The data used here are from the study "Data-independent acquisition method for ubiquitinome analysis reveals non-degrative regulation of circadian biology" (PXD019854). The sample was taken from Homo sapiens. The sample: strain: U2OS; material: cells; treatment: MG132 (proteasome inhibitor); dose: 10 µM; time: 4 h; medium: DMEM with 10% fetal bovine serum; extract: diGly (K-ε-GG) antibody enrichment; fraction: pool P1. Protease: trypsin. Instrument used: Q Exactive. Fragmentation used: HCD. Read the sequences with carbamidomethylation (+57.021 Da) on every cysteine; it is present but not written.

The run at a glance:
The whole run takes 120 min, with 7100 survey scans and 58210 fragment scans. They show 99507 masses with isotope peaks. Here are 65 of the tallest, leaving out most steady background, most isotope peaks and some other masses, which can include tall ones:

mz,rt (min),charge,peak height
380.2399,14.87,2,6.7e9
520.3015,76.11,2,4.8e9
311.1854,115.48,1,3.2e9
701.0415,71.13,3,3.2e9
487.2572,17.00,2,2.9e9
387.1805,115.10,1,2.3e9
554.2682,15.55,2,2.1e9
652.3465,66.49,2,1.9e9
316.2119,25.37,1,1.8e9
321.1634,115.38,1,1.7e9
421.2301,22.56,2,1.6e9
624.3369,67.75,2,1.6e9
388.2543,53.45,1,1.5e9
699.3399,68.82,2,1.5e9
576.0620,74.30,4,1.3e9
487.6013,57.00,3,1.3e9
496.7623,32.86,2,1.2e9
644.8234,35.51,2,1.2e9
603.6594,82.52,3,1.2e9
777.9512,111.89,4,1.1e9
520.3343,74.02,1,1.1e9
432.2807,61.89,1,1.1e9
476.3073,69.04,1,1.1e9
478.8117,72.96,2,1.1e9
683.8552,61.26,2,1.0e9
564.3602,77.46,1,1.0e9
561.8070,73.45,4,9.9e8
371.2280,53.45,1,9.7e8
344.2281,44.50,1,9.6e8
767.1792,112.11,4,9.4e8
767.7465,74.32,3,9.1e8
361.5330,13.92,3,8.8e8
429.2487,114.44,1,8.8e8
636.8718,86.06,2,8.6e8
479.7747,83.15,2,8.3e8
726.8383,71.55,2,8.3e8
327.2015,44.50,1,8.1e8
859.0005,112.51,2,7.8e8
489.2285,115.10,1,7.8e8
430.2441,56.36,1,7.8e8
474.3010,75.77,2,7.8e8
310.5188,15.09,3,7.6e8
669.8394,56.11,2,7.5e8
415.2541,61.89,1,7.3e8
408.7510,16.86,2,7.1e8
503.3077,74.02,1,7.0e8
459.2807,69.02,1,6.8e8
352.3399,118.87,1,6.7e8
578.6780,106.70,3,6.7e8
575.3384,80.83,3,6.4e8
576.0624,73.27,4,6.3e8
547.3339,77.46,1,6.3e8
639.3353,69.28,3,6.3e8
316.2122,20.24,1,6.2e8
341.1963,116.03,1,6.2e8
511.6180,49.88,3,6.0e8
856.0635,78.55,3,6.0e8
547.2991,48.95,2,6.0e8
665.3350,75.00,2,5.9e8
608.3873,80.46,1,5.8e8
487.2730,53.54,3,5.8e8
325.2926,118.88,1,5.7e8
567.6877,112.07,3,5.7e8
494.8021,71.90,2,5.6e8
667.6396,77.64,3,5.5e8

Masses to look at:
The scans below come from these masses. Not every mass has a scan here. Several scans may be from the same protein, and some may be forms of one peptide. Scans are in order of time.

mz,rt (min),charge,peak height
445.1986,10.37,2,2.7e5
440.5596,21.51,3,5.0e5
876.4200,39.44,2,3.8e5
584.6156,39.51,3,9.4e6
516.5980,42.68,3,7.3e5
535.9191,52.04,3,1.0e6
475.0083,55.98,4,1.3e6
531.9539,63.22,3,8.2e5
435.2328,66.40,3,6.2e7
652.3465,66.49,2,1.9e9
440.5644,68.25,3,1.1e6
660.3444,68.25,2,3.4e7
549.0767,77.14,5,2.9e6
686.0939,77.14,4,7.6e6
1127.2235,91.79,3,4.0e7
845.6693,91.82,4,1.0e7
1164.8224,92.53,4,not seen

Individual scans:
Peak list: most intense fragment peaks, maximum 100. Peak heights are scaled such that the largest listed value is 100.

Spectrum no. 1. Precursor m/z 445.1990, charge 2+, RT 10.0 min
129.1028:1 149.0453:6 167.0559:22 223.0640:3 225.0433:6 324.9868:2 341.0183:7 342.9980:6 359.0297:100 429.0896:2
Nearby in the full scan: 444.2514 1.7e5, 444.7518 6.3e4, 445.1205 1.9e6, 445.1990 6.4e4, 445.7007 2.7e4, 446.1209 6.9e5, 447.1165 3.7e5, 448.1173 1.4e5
Assignments: nothing assigned
Proposed sequence: K(gg)PGESEE (toss-up, 40%) or something else (toss-up, 60%)
From: T-complex protein 1 subunit epsilon (CCT5, P48643), if the peptide is right

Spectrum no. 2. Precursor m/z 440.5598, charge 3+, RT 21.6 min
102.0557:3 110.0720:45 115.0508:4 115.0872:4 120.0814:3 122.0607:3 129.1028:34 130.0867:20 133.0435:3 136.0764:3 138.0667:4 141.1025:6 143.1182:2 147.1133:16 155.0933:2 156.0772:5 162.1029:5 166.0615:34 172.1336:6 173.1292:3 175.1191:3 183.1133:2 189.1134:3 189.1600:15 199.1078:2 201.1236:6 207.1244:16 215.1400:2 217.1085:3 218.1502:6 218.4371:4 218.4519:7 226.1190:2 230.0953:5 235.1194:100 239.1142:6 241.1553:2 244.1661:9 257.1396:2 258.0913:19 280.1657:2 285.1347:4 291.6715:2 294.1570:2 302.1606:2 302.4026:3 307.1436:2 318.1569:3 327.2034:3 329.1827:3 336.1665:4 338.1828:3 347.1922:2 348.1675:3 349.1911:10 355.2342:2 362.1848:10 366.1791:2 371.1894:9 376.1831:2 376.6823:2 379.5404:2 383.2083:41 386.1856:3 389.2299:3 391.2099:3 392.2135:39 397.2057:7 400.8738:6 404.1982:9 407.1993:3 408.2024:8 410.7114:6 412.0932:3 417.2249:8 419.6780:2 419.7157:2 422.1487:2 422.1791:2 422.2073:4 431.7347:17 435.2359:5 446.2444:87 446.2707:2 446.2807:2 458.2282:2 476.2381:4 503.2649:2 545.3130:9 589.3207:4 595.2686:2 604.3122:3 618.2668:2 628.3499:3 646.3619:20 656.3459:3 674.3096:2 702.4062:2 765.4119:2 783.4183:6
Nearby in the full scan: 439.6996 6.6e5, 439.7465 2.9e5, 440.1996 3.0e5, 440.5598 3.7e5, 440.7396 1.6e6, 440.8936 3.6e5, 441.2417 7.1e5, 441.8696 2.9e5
Assignments: E immonium (102.0557), b2 (115.0508), y1-H2O (129.1028), y1-NH3 (130.0867), y1 (147.1133), y2-NH3 (201.1236), y2 (218.1502), y3-H2O (329.1827), y3 (347.1922), b6 2+ (366.1791), y4-H2O (458.2282), y4 (476.2381), y5 (589.3207), b5 (618.2668), y6 (702.4062)
Proposed sequence: GGNK(gg)M(ox)IIEEAK (very likely, 90%)
From: T-complex protein 1 subunit epsilon (CCT5, P48643)

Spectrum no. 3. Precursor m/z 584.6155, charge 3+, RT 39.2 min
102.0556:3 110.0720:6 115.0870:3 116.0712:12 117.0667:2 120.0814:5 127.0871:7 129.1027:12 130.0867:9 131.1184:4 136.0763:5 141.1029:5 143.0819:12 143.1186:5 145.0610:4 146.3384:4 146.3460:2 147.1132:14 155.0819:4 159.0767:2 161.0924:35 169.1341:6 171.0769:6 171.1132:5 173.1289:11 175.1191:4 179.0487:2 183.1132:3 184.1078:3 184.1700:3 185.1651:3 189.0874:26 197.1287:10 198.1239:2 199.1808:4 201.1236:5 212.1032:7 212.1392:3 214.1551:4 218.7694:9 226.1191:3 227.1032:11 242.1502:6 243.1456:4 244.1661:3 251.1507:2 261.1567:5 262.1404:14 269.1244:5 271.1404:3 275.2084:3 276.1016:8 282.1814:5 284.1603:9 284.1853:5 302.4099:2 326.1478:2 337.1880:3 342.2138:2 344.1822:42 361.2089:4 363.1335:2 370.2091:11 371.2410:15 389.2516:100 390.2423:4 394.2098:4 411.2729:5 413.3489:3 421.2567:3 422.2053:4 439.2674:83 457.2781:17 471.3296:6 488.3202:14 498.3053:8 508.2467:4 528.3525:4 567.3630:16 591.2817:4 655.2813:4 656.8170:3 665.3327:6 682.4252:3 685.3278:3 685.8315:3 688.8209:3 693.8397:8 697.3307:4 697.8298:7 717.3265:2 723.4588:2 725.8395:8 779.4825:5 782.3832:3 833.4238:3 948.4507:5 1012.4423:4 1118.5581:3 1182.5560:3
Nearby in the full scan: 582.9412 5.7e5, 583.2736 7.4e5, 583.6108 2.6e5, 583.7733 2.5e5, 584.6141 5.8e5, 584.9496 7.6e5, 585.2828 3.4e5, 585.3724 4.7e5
Assignments: y1-H2O (129.1027), y1-NH3 (130.0867), y1 (147.1132), a2 (161.0924), b2-H2O (171.0769), b2 (189.0874), y2 (262.1404), internal GPN (269.1244), b3-H2O (284.1603), internal GPNG (326.1478), y3-NH3 (344.1822), y3 (361.2089), y4 (508.2467), y5-CH4SO (591.2817), y5 (655.2813), y11-CH4SO 2+ (665.3327), y11-NH3 2+ (688.8209), y12-CH4SO 2+ (693.8397), y11 2+ (697.3307), y11 2+ 13C (697.8298), y12-NH3 2+ (717.3265), y12 2+ (725.8395), y13 2+ (782.3832), y6-CH4SO (833.4238), y7-CH4SO (948.4507), y7 (1012.4423), y9-CH4SO (1118.5581), y9 (1182.5560)
Proposed sequence: TSLGPNGLDK(gg)M(ox)M(ox)VDK (near certain, 99%)
From: T-complex protein 1 subunit epsilon (CCT5, P48643)

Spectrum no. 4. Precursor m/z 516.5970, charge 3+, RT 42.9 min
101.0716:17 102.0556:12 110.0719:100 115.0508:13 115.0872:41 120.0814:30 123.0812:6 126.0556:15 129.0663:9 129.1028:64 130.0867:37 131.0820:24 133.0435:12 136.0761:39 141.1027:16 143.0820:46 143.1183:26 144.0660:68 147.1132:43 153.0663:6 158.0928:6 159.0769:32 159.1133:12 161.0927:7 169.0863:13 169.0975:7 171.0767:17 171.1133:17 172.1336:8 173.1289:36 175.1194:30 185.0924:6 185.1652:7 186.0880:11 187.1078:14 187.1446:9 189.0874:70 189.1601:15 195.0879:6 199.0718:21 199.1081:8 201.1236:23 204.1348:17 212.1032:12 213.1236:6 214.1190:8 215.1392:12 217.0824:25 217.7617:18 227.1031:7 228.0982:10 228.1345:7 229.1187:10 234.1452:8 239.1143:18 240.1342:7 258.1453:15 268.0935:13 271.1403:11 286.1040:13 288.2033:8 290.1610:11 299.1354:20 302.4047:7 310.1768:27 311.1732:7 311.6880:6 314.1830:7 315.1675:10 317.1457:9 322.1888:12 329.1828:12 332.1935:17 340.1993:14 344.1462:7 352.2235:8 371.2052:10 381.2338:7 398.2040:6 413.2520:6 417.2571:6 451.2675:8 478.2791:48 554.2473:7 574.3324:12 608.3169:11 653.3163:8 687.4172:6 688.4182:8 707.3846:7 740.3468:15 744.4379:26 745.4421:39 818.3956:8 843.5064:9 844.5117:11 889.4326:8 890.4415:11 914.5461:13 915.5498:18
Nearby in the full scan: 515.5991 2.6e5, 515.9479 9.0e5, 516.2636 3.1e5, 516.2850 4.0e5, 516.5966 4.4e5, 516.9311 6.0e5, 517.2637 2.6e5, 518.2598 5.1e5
Assignments: E immonium (102.0556), H immonium (110.0719), y1-H2O (129.1028), y1-NH3 (130.0867), Y immonium (136.0761), y1 (147.1132), y2 (310.1768), y4 (554.2473), b4 (608.3169), y5 (653.3163), b5 (707.3846), y6 (740.3468)
Proposed sequence: HK(gg)LDVTSVEDYK (near certain, 99%)
From: T-complex protein 1 subunit epsilon (CCT5, P48643)

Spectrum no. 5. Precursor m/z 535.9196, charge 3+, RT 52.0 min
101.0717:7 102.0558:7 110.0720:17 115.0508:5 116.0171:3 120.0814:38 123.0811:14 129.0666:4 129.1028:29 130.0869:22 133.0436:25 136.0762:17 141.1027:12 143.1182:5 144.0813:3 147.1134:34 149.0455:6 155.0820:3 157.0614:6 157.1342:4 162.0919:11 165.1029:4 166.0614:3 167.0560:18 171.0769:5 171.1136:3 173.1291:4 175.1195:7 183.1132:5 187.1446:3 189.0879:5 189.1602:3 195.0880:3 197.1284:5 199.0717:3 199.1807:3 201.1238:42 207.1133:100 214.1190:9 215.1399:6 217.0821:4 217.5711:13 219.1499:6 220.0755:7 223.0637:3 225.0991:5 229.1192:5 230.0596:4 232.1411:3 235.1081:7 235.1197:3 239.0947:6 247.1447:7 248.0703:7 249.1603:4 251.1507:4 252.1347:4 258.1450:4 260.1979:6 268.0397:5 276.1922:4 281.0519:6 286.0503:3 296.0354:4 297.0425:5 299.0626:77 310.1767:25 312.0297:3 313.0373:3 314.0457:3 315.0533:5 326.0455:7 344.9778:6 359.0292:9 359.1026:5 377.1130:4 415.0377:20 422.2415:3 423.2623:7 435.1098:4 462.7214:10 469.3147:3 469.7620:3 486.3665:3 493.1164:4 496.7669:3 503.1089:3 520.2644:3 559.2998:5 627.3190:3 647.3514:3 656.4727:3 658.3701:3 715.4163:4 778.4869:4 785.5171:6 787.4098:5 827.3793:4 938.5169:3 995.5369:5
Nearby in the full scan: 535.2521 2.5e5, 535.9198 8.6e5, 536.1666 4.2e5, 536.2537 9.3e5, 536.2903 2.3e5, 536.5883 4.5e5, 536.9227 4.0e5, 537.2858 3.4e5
Assignments: E immonium (102.0558), F immonium (120.0814), y1-H2O (129.1028), y1-NH3 (130.0869), C(cam) immonium (133.0436), Y immonium (136.0762), y1 (147.1134), a2 (207.1133), b2 (235.1081), y2 (310.1767), internal CSE-H2O (359.1026), internal CSE (377.1130), y3 (423.2623), internal K(gg)LL (469.3147), y6 2+ (469.7620), y5 (778.4869), y6 (938.5169), y7 (995.5369)
Proposed sequence: SFCSEGCK(gg)LLYK (near certain, 99%)
From: Zinc finger MYM-type protein 4 (ZMYM4, Q5VZL5)

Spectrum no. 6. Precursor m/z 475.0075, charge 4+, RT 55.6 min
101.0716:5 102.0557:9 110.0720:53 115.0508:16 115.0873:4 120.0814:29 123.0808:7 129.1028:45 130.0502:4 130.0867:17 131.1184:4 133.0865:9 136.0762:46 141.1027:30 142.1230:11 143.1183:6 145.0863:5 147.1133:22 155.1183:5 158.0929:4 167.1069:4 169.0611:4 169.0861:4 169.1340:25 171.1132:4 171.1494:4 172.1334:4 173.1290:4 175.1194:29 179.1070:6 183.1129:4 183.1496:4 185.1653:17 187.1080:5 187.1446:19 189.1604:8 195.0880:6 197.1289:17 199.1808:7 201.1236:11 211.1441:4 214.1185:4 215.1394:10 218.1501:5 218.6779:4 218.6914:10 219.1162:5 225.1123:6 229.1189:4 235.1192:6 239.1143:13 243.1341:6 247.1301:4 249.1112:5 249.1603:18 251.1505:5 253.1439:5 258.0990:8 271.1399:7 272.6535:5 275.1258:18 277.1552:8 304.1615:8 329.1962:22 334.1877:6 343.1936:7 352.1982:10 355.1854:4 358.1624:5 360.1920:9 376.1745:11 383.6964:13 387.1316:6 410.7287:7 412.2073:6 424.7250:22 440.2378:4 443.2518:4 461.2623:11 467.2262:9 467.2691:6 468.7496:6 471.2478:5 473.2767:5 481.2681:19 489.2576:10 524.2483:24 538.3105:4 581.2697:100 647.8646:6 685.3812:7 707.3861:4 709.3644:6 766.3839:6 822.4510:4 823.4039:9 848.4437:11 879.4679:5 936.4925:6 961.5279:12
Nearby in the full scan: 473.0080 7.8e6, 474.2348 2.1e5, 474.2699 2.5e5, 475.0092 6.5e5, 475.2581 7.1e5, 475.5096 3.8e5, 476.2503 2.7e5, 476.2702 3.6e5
Assignments: E immonium (102.0557), H immonium (110.0720), internal GG (115.0508), Y immonium (136.0762), y1-NH3 (158.0929), y1 (175.1194), a2 (187.1446), b2-H2O (197.1289), b2 (215.1394), y3-H2O 2+ (225.1123), internal HP (235.1192), internal TH (239.1143), internal HH-CO (247.1301), internal YI-CO (249.1603), internal HH (275.1258), internal YI (277.1552), y2 (304.1615), b3-H2O (334.1877), b6 2+ (343.1936), b3 (352.1982), internal THH-H2O (358.1624), internal PVY (360.1920), internal THH (376.1745), y6 2+ (412.2073), b7 2+ (424.7250), a4 (461.2623), y3 (467.2262), y7 2+ (468.7496), b4-H2O (471.2478), internal PVYI (473.2767), b8 2+ (481.2681), b4 (489.2576), y4 (524.2483), y5 (581.2697), b6 (685.3812), b12-NH3 2+ (707.3861), y6 (823.4039), b7 (848.4437), y7 (936.4925), b8 (961.5279)
Proposed sequence: LTHHPVYILK(gg)GGYER (near certain, 99%)
From: Serine/threonine/tyrosine-interacting-like protein 1 (STYXL1, Q9Y6J8)

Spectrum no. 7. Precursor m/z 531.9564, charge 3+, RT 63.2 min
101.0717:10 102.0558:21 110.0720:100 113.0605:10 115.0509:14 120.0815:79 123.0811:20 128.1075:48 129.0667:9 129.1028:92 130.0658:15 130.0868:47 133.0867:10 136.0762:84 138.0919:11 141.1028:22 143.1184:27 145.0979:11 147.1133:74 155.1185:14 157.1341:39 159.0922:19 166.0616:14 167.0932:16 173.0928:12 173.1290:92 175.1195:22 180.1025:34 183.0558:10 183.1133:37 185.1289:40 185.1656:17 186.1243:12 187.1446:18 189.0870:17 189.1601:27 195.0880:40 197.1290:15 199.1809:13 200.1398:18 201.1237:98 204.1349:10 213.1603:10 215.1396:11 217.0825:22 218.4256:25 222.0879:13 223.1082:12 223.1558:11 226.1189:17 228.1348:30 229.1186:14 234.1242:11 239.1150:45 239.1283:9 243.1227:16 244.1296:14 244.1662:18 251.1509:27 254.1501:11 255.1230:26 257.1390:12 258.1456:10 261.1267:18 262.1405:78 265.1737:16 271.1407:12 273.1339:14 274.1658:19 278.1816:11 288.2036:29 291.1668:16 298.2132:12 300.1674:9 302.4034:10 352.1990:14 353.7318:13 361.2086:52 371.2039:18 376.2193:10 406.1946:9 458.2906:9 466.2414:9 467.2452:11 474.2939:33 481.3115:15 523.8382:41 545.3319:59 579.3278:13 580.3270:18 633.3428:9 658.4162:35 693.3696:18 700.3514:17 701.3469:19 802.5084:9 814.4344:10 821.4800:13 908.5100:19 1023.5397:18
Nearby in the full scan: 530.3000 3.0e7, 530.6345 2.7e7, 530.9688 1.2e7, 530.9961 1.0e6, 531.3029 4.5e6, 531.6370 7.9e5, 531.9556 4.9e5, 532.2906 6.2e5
Assignments: y1-H2O (129.1028), y1-NH3 (130.0868), Y immonium (136.0762), y1 (147.1133), a2 (173.1290), b2-H2O (183.1133), b2 (201.1237), y2-H2O (244.1296), a3 (244.1662), b3-H2O (254.1501), y2 (262.1405), internal LAL (298.2132), y3 (361.2086), internal AGK(gg) (371.2039), y4 (474.2939), y5 (545.3319), y10 2+ (633.3428), y6 (658.4162), y7 (821.4800), y8 (908.5100), y9 (1023.5397)
Proposed sequence: VTAGK(gg)DSYLALVDK (near certain, 99%)
From: Alsin (ALS2, Q96Q42)

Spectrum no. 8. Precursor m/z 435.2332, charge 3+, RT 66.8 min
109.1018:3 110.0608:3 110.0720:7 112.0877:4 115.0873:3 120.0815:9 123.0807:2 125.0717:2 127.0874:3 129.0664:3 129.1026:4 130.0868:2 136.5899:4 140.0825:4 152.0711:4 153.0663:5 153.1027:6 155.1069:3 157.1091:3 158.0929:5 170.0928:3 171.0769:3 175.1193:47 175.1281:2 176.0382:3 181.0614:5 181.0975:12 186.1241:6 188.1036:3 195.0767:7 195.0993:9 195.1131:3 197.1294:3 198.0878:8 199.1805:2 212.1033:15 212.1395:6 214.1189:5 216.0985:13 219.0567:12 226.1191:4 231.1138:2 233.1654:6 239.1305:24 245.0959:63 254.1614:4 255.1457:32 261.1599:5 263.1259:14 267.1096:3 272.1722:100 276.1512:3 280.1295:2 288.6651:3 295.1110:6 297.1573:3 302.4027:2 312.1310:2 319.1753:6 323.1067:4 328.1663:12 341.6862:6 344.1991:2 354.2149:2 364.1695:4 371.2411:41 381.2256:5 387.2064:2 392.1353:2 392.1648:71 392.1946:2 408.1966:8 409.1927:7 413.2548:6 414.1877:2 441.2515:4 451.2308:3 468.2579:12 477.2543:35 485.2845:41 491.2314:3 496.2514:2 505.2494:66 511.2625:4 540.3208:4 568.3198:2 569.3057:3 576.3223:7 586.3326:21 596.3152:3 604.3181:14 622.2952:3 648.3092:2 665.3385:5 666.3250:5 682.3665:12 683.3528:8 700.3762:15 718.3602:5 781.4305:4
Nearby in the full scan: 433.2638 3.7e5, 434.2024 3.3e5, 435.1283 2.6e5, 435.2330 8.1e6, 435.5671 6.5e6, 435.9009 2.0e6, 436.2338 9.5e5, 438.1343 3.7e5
Assignments: R-NH3 immonium (112.0877), F immonium (120.0815), y2 2+ (136.5899), y1-H2O (157.1091), y1-NH3 (158.0929), y1 (175.1193), b2-CH4SO (181.0975), y3 2+ (186.1241), internal NT-CO (188.1036), internal VP (197.1294), internal NT-H2O (198.0878), internal VN (214.1189), internal NT (216.0985), internal FI-CO (233.1654), b2 (245.0959), y2-H2O (254.1614), y2-NH3 (255.1457), internal FI (261.1599), y2 (272.1722), internal M(ox)F (295.1110), b3-CH4SO (328.1663), y6-H2O 2+ (341.6862), y3-NH3 (354.2149), a3 (364.1695), y3 (371.2411), b3 (392.1648), internal M(ox)FI (408.1966), b4-CH4SO (441.2515), y4-NH3 (468.2579), a4 (477.2543), y4 (485.2845), b4 (505.2494), b5-CH4SO (540.3208), y5-H2O (568.3198), y5-NH3 (569.3057), a5 (576.3223), y5 (586.3326), b5 (604.3181), y6-H2O (682.3665), y6-NH3 (683.3528), y6 (700.3762), b6 (718.3602), y7-H2O (781.4305)
Proposed sequence: PM(ox)FIVNTNVPR (near certain, 99%)
From: Macrophage migration inhibitory factor (MIF, P14174)

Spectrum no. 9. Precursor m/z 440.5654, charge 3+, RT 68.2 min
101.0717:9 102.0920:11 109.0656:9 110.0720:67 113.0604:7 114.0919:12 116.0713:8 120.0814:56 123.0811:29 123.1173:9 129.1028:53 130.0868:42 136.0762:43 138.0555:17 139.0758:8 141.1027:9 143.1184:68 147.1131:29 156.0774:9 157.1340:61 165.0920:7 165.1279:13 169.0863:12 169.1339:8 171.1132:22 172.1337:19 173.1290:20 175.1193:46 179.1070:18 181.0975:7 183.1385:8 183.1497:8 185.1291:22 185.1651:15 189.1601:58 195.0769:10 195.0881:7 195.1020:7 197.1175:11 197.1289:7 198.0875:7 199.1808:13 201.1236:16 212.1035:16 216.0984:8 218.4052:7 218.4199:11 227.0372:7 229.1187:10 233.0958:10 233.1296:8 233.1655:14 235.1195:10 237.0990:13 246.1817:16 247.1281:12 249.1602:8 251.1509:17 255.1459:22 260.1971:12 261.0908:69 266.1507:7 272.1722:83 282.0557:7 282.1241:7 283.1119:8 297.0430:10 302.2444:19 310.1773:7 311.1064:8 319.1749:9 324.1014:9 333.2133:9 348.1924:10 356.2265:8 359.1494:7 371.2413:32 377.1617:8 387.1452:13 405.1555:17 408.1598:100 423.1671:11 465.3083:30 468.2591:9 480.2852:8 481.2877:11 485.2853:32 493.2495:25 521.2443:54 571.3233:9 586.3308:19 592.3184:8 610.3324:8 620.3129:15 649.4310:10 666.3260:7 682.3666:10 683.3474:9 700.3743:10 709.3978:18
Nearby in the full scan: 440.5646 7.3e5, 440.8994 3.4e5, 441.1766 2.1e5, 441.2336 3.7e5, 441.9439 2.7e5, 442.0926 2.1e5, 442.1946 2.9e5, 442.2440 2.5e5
Relative to scan 8, this peptide measures about 16.00 Da heavier. Recurring here: scan 8's y1, y2, y3, y4, y5 and y6. Moved by the same mass: that scan's b2 to 261.0908, b3 to 408.1598, b4 to 521.2443, b5 to 620.3129.
Assignments: F immonium (120.0814), y1 (175.1193), a2 (233.0958), y2-NH3 (255.1459), b2 (261.0908), y2 (272.1722), y3 (371.2413), b3 (408.1598), y4-NH3 (468.2591), y4 (485.2853), a4 (493.2495), b4 (521.2443), y5 (586.3308), a5 (592.3184), b5 (620.3129), y6-H2O (682.3666), y6-NH3 (683.3474), y6 (700.3743)
Proposed sequence: P(ox)M(ox)FIVNTNVPR (very likely, 90%)
From: Macrophage migration inhibitory factor (MIF, P14174)

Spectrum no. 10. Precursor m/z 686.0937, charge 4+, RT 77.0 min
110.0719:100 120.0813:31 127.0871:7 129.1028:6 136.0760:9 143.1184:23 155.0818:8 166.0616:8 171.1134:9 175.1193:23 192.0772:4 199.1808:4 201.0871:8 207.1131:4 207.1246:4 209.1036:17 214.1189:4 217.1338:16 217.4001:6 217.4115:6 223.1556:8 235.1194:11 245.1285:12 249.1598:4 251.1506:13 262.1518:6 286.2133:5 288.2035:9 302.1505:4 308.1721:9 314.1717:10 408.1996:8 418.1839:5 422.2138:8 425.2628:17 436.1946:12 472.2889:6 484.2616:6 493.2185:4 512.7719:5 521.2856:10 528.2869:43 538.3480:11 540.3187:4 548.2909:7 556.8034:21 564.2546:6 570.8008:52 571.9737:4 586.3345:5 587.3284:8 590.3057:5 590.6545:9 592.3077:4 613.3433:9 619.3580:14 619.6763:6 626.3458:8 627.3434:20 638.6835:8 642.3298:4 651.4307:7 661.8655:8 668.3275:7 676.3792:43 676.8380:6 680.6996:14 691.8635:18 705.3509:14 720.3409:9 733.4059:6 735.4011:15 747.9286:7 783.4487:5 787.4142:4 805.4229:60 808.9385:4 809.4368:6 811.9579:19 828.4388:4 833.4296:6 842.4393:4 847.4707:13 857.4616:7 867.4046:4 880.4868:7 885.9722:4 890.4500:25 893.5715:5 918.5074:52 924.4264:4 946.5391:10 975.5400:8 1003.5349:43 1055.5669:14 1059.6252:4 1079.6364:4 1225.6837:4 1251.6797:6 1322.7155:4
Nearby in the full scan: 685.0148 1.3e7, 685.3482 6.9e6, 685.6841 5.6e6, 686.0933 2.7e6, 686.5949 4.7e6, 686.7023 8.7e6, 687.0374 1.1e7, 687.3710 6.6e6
Assignments: H immonium (110.0719), F immonium (120.0813), y1 (175.1193), b2 (209.1036), y2 (288.2035), internal GPF (302.1505), b3 (308.1721), b4 (422.2138), y3 (425.2628), b5 (521.2856), y4 (538.3480), y8 2+ (540.3187), y14 3+ (571.9737), b6-H2O (590.3057), y10 2+ (626.3458), y5 (651.4307), y11 2+ (661.8655), y12 2+ (735.4011), y13 2+ (808.9385), y13 2+ 13C (809.4368), y14 2+ (857.4616), y15 2+ (885.9722), y6 (893.5715), y8 (1079.6364), y10 (1251.6797), y11 (1322.7155)
Proposed sequence: AHVNVSM(ox)DTGPFFAGDADK(gg)LLHIR (near certain, 99%)
From: Serine/threonine/tyrosine-interacting-like protein 1 (STYXL1, Q9Y6J8)
Probable second peptide in the scan: SGGPHGAGVLGLHLEGPFISR/3 at m/z 686.70, with y2 (262.1518), b5 (436.1946), b6 (493.2185), b7 (564.2546), y5 (619.3580), y6 (676.3792), b9 (720.3409), y7 (805.4229), b10 (833.4296), b11 (890.4500), y8 (918.5074), b12 (1003.5349), y9 (1055.5669)

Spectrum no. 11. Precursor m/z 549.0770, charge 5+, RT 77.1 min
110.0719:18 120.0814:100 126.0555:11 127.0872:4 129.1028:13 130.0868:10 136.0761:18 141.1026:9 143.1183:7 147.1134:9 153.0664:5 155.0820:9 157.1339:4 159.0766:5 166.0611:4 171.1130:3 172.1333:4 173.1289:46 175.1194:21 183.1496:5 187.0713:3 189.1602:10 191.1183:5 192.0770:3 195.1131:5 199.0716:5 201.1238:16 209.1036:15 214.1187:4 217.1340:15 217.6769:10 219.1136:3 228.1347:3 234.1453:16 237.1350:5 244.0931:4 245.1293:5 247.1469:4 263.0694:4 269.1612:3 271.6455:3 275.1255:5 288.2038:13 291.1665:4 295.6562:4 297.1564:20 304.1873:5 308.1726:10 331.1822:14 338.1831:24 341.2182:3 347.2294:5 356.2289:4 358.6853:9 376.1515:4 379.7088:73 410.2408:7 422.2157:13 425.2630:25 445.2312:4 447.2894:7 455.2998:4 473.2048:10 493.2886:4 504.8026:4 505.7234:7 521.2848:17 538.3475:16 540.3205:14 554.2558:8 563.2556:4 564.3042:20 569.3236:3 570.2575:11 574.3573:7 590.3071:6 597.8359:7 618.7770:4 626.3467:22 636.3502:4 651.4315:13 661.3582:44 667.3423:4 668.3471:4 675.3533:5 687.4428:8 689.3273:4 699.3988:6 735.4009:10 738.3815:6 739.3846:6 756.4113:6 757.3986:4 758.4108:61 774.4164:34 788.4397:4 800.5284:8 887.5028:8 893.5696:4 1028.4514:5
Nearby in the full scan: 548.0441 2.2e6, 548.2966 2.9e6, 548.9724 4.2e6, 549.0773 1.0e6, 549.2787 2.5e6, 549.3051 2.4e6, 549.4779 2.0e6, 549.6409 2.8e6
Same neutral mass as scan 10, at another charge and at about the same time. The peaks in common include scan 10's y2, y3, y4, y5, y6, y8 2+, y10 2+ and y12 2+.
Assignments: H immonium (110.0719), F immonium (120.0814), y1 (175.1194), b2 (209.1036), internal AGD (244.0931), y2 (288.2038), b6-H2O 2+ (295.6562), b3 (308.1726), b4 (422.2157), y3 (425.2630), y6 2+ (447.2894), a5 (493.2886), y7 2+ (504.8026), b10-H2O 2+ (505.7234), b5 (521.2848), y4 (538.3475), y8 2+ (540.3205), b11 2+ (563.2556), b6-H2O (590.3071), y9 2+ (597.8359), y10 2+ (626.3467), y5 (651.4315), y12 2+ (735.4009), y6 (893.5696), b10 (1028.4514)
Proposed sequence: AHVNVSM(ox)DTGPFFAGDADK(gg)LLHIR (near certain, 99%)
From: Serine/threonine/tyrosine-interacting-like protein 1 (STYXL1, Q9Y6J8)

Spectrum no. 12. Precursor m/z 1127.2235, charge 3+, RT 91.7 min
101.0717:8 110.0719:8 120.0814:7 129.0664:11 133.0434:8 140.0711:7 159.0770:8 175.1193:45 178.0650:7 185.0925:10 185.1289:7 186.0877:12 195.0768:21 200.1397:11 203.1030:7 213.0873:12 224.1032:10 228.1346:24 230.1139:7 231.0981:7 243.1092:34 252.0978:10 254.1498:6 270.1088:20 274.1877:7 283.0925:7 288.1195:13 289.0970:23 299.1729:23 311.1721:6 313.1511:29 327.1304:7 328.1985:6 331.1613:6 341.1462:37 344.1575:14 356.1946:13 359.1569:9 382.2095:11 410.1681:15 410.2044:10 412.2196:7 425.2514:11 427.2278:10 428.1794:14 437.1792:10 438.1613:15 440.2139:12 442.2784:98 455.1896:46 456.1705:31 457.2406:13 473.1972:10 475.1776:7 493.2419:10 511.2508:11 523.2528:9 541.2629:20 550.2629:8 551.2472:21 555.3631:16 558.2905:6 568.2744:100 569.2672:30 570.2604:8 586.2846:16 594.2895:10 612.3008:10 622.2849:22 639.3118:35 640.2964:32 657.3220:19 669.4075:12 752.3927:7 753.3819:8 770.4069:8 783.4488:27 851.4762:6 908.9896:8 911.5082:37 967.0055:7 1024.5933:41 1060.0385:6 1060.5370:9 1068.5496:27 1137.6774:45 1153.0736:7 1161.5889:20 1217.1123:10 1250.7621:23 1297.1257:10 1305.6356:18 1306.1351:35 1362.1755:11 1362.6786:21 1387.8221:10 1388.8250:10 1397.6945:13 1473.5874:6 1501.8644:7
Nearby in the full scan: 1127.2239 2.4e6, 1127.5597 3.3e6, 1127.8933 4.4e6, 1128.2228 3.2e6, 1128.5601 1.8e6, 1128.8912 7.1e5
Assignments: Q immonium (101.0717), H immonium (110.0719), F immonium (120.0814), internal GA (129.0664), C(cam) immonium (133.0434), internal TG (159.0770), y1 (175.1193), internal LA (185.1289), internal AN (186.0877), internal NL-CO (200.1397), a2 (203.1030), b2-H2O (213.0873), internal NL (228.1346), internal TGA (230.1139), b2 (231.0981), internal QN (243.1092), b3-H2O (270.1088), y2 (274.1877), b3 (288.1195), internal CQ (289.0970), internal ANL (299.1729), y3-NH3 (328.1985), a4 (331.1613), b4-H2O (341.1462), internal TGAN (344.1575), internal LQN (356.1946), b4 (359.1569), y4-NH3 (425.2514), y4 (442.2784), b5-H2O (455.1896), b5-NH3 (456.1705), b5 (473.1972), internal CQW (475.1776), y5 (555.3631), a6 (558.2905), b6-H2O (568.2744), b6 (586.2846), b7-H2O (639.3118), b7-NH3 (640.2964), b7 (657.3220), y6 (669.4075), b8-H2O (752.3927), b8-NH3 (753.3819), b8 (770.4069), y7 (783.4488), y15 2+ (851.4762), y16 2+ (908.9896), y8 (911.5082), y9 (1024.5933), y19-NH3 2+ (1060.0385), y19-NH3 2+ 13C (1060.5370), y19 2+ (1068.5496), y10 (1137.6774), y20-NH3 2+ (1153.0736), y20 2+ (1161.5889), y21-NH3 2+ (1217.1123), y11 (1250.7621), y22-NH3 2+ (1297.1257), y22 2+ (1305.6356), y22 2+ 13C (1306.1351), y23 2+ (1362.1755), y23 2+ 13C (1362.6786), y12 (1387.8221), y12 13C (1388.8250), y24 2+ (1397.6945), y13 (1501.8644)
Proposed sequence: ETGANLAICQWGFDDEANHLLLQNNLPAVR (near certain, 99%)
From: T-complex protein 1 subunit epsilon (CCT5, P48643)

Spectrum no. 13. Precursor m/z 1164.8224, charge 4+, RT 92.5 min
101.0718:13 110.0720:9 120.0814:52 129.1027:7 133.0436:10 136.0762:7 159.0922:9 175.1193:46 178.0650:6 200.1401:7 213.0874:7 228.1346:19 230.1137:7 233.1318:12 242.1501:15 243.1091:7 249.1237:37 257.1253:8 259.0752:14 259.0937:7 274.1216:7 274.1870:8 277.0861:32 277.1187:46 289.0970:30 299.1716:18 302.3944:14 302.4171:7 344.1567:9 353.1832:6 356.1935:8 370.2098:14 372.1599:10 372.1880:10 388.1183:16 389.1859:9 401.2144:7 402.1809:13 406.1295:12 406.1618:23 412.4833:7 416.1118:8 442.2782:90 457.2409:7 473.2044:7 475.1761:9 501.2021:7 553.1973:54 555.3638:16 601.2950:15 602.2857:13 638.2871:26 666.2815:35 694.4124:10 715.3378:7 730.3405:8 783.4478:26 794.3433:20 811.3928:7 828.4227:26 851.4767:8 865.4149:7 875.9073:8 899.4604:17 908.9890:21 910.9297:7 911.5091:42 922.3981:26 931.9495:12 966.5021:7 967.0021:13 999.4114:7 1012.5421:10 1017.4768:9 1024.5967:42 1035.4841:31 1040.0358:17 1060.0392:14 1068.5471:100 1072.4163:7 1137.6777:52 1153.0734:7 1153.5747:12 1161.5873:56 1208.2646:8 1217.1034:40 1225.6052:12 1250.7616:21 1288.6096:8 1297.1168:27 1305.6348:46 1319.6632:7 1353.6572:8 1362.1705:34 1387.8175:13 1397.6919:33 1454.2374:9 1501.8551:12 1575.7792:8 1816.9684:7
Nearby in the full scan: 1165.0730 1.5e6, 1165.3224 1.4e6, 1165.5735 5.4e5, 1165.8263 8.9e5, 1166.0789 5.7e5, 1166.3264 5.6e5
Compared with scan 12, the neutral mass is about 1276.61 Da heavier. The peaks in common include that scan's y13, y15 2+, y16 2+, y19 2+, y20 2+, y22 2+, y23 2+ and y24 2+.
Assignments: Q immonium (101.0718), H immonium (110.0720), F immonium (120.0814), C(cam) immonium (133.0436), W immonium (159.0922), y1 (175.1193), internal NL-CO (200.1401), internal NL (228.1346), internal TGA (230.1137), internal IQ (242.1501), internal QN (243.1091), a2 (249.1237), internal QQ (257.1253), internal EM(ox)-H2O (259.0752), internal EE (259.0937), internal IC (274.1216), y2 (274.1870), internal EM(ox) (277.0861), b2 (277.1187), internal CQ (289.0970), internal ANL (299.1716), internal TGAN (344.1567), internal LQN (356.1935), internal IQQ (370.2098), internal K(gg)E (372.1880), internal EEM(ox)-H2O (388.1183), internal M(ox)IQ (389.1859), internal ICQ (402.1809), internal EEM(ox) (406.1295), b3 (406.1618), y4 (442.2782), internal CQW (475.1761), b4 (553.1973), y5 (555.3638), b5-CH4SO (602.2857), a5 (638.2871), b5 (666.2815), y12 2+ (694.4124), b6-CH4SO (730.3405), y7 (783.4478), b6 (794.3433), y15 2+ (851.4767), y16 2+ (908.9890), y8 (911.5091), b7 (922.3981), b15 2+ (931.9495), y17 2+ (966.5021), y17 2+ 13C (967.0021), b8-H2O (1017.4768), y9 (1024.5967), b8 (1035.4841), y18 2+ (1040.0358), y19-NH3 2+ (1060.0392), y19 2+ (1068.5471), y10 (1137.6777), y20-NH3 2+ (1153.0734), y20-NH3 2+ 13C (1153.5747), y20 2+ (1161.5873), y21-NH3 2+ (1217.1034), y21 2+ (1225.6052), y11 (1250.7616), y22-NH3 2+ (1297.1168), y22 2+ (1305.6348), y23-NH3 2+ (1353.6572), y23 2+ (1362.1705), y12 (1387.8175), y24 2+ (1397.6919), y25 2+ (1454.2374), y13 (1501.8551), y16 (1816.9684)
Proposed sequence: FEEM(ox)IQQIK(gg)ETGANLAICQWGFDDEANHLLLQNNLPAVR (near certain, 99%)
From: T-complex protein 1 subunit epsilon (CCT5, P48643)

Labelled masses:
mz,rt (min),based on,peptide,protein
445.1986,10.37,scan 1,K(gg)PGESEE (only a guess),"CCT5, if the peptide is right"
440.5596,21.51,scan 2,GGNK(gg)M(ox)IIEEAK,CCT5
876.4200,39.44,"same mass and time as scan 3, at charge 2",TSLGPNGLDK(gg)M(ox)M(ox)VDK,CCT5
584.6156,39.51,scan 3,TSLGPNGLDK(gg)M(ox)M(ox)VDK,CCT5
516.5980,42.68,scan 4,HK(gg)LDVTSVEDYK,CCT5
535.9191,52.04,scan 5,SFCSEGCK(gg)LLYK,ZMYM4
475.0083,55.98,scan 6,LTHHPVYILK(gg)GGYER,STYXL1
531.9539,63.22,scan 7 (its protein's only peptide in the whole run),VTAGK(gg)DSYLALVDK,ALS2 (rests on one peptide)
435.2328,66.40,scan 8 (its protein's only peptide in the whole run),PM(ox)FIVNTNVPR,MIF (rests on one peptide)
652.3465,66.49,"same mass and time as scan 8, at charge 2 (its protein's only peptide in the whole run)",PM(ox)FIVNTNVPR,MIF (rests on one peptide)
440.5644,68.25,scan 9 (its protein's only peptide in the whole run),P(ox)M(ox)FIVNTNVPR,MIF (rests on one peptide)
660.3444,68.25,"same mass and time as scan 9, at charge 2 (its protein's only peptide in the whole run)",P(ox)M(ox)FIVNTNVPR,MIF (rests on one peptide)
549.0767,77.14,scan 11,AHVNVSM(ox)DTGPFFAGDADK(gg)LLHIR,STYXL1
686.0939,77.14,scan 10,AHVNVSM(ox)DTGPFFAGDADK(gg)LLHIR,STYXL1
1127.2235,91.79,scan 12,ETGANLAICQWGFDDEANHLLLQNNLPAVR,CCT5
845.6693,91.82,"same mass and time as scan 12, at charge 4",ETGANLAICQWGFDDEANHLLLQNNLPAVR,CCT5
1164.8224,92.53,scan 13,FEEM(ox)IQQIK(gg)ETGANLAICQWGFDDEANHLLLQNNLPAVR,CCT5

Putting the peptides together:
- Scans 2, 3, 4, 12 and 13: 5 peptides of T-complex protein 1 subunit epsilon (CCT5, P48643). These scans cover residues 50-64, 264-275, 285-323 and 389-399 of its 541 residues. Scan 1 may belong here too.
- Scans 6, 10 and 11: 2 peptides of Serine/threonine/tyrosine-interacting-like protein 1 (STYXL1, Q9Y6J8). These scans cover residues 119-133 and 189-212 of its 313 residues.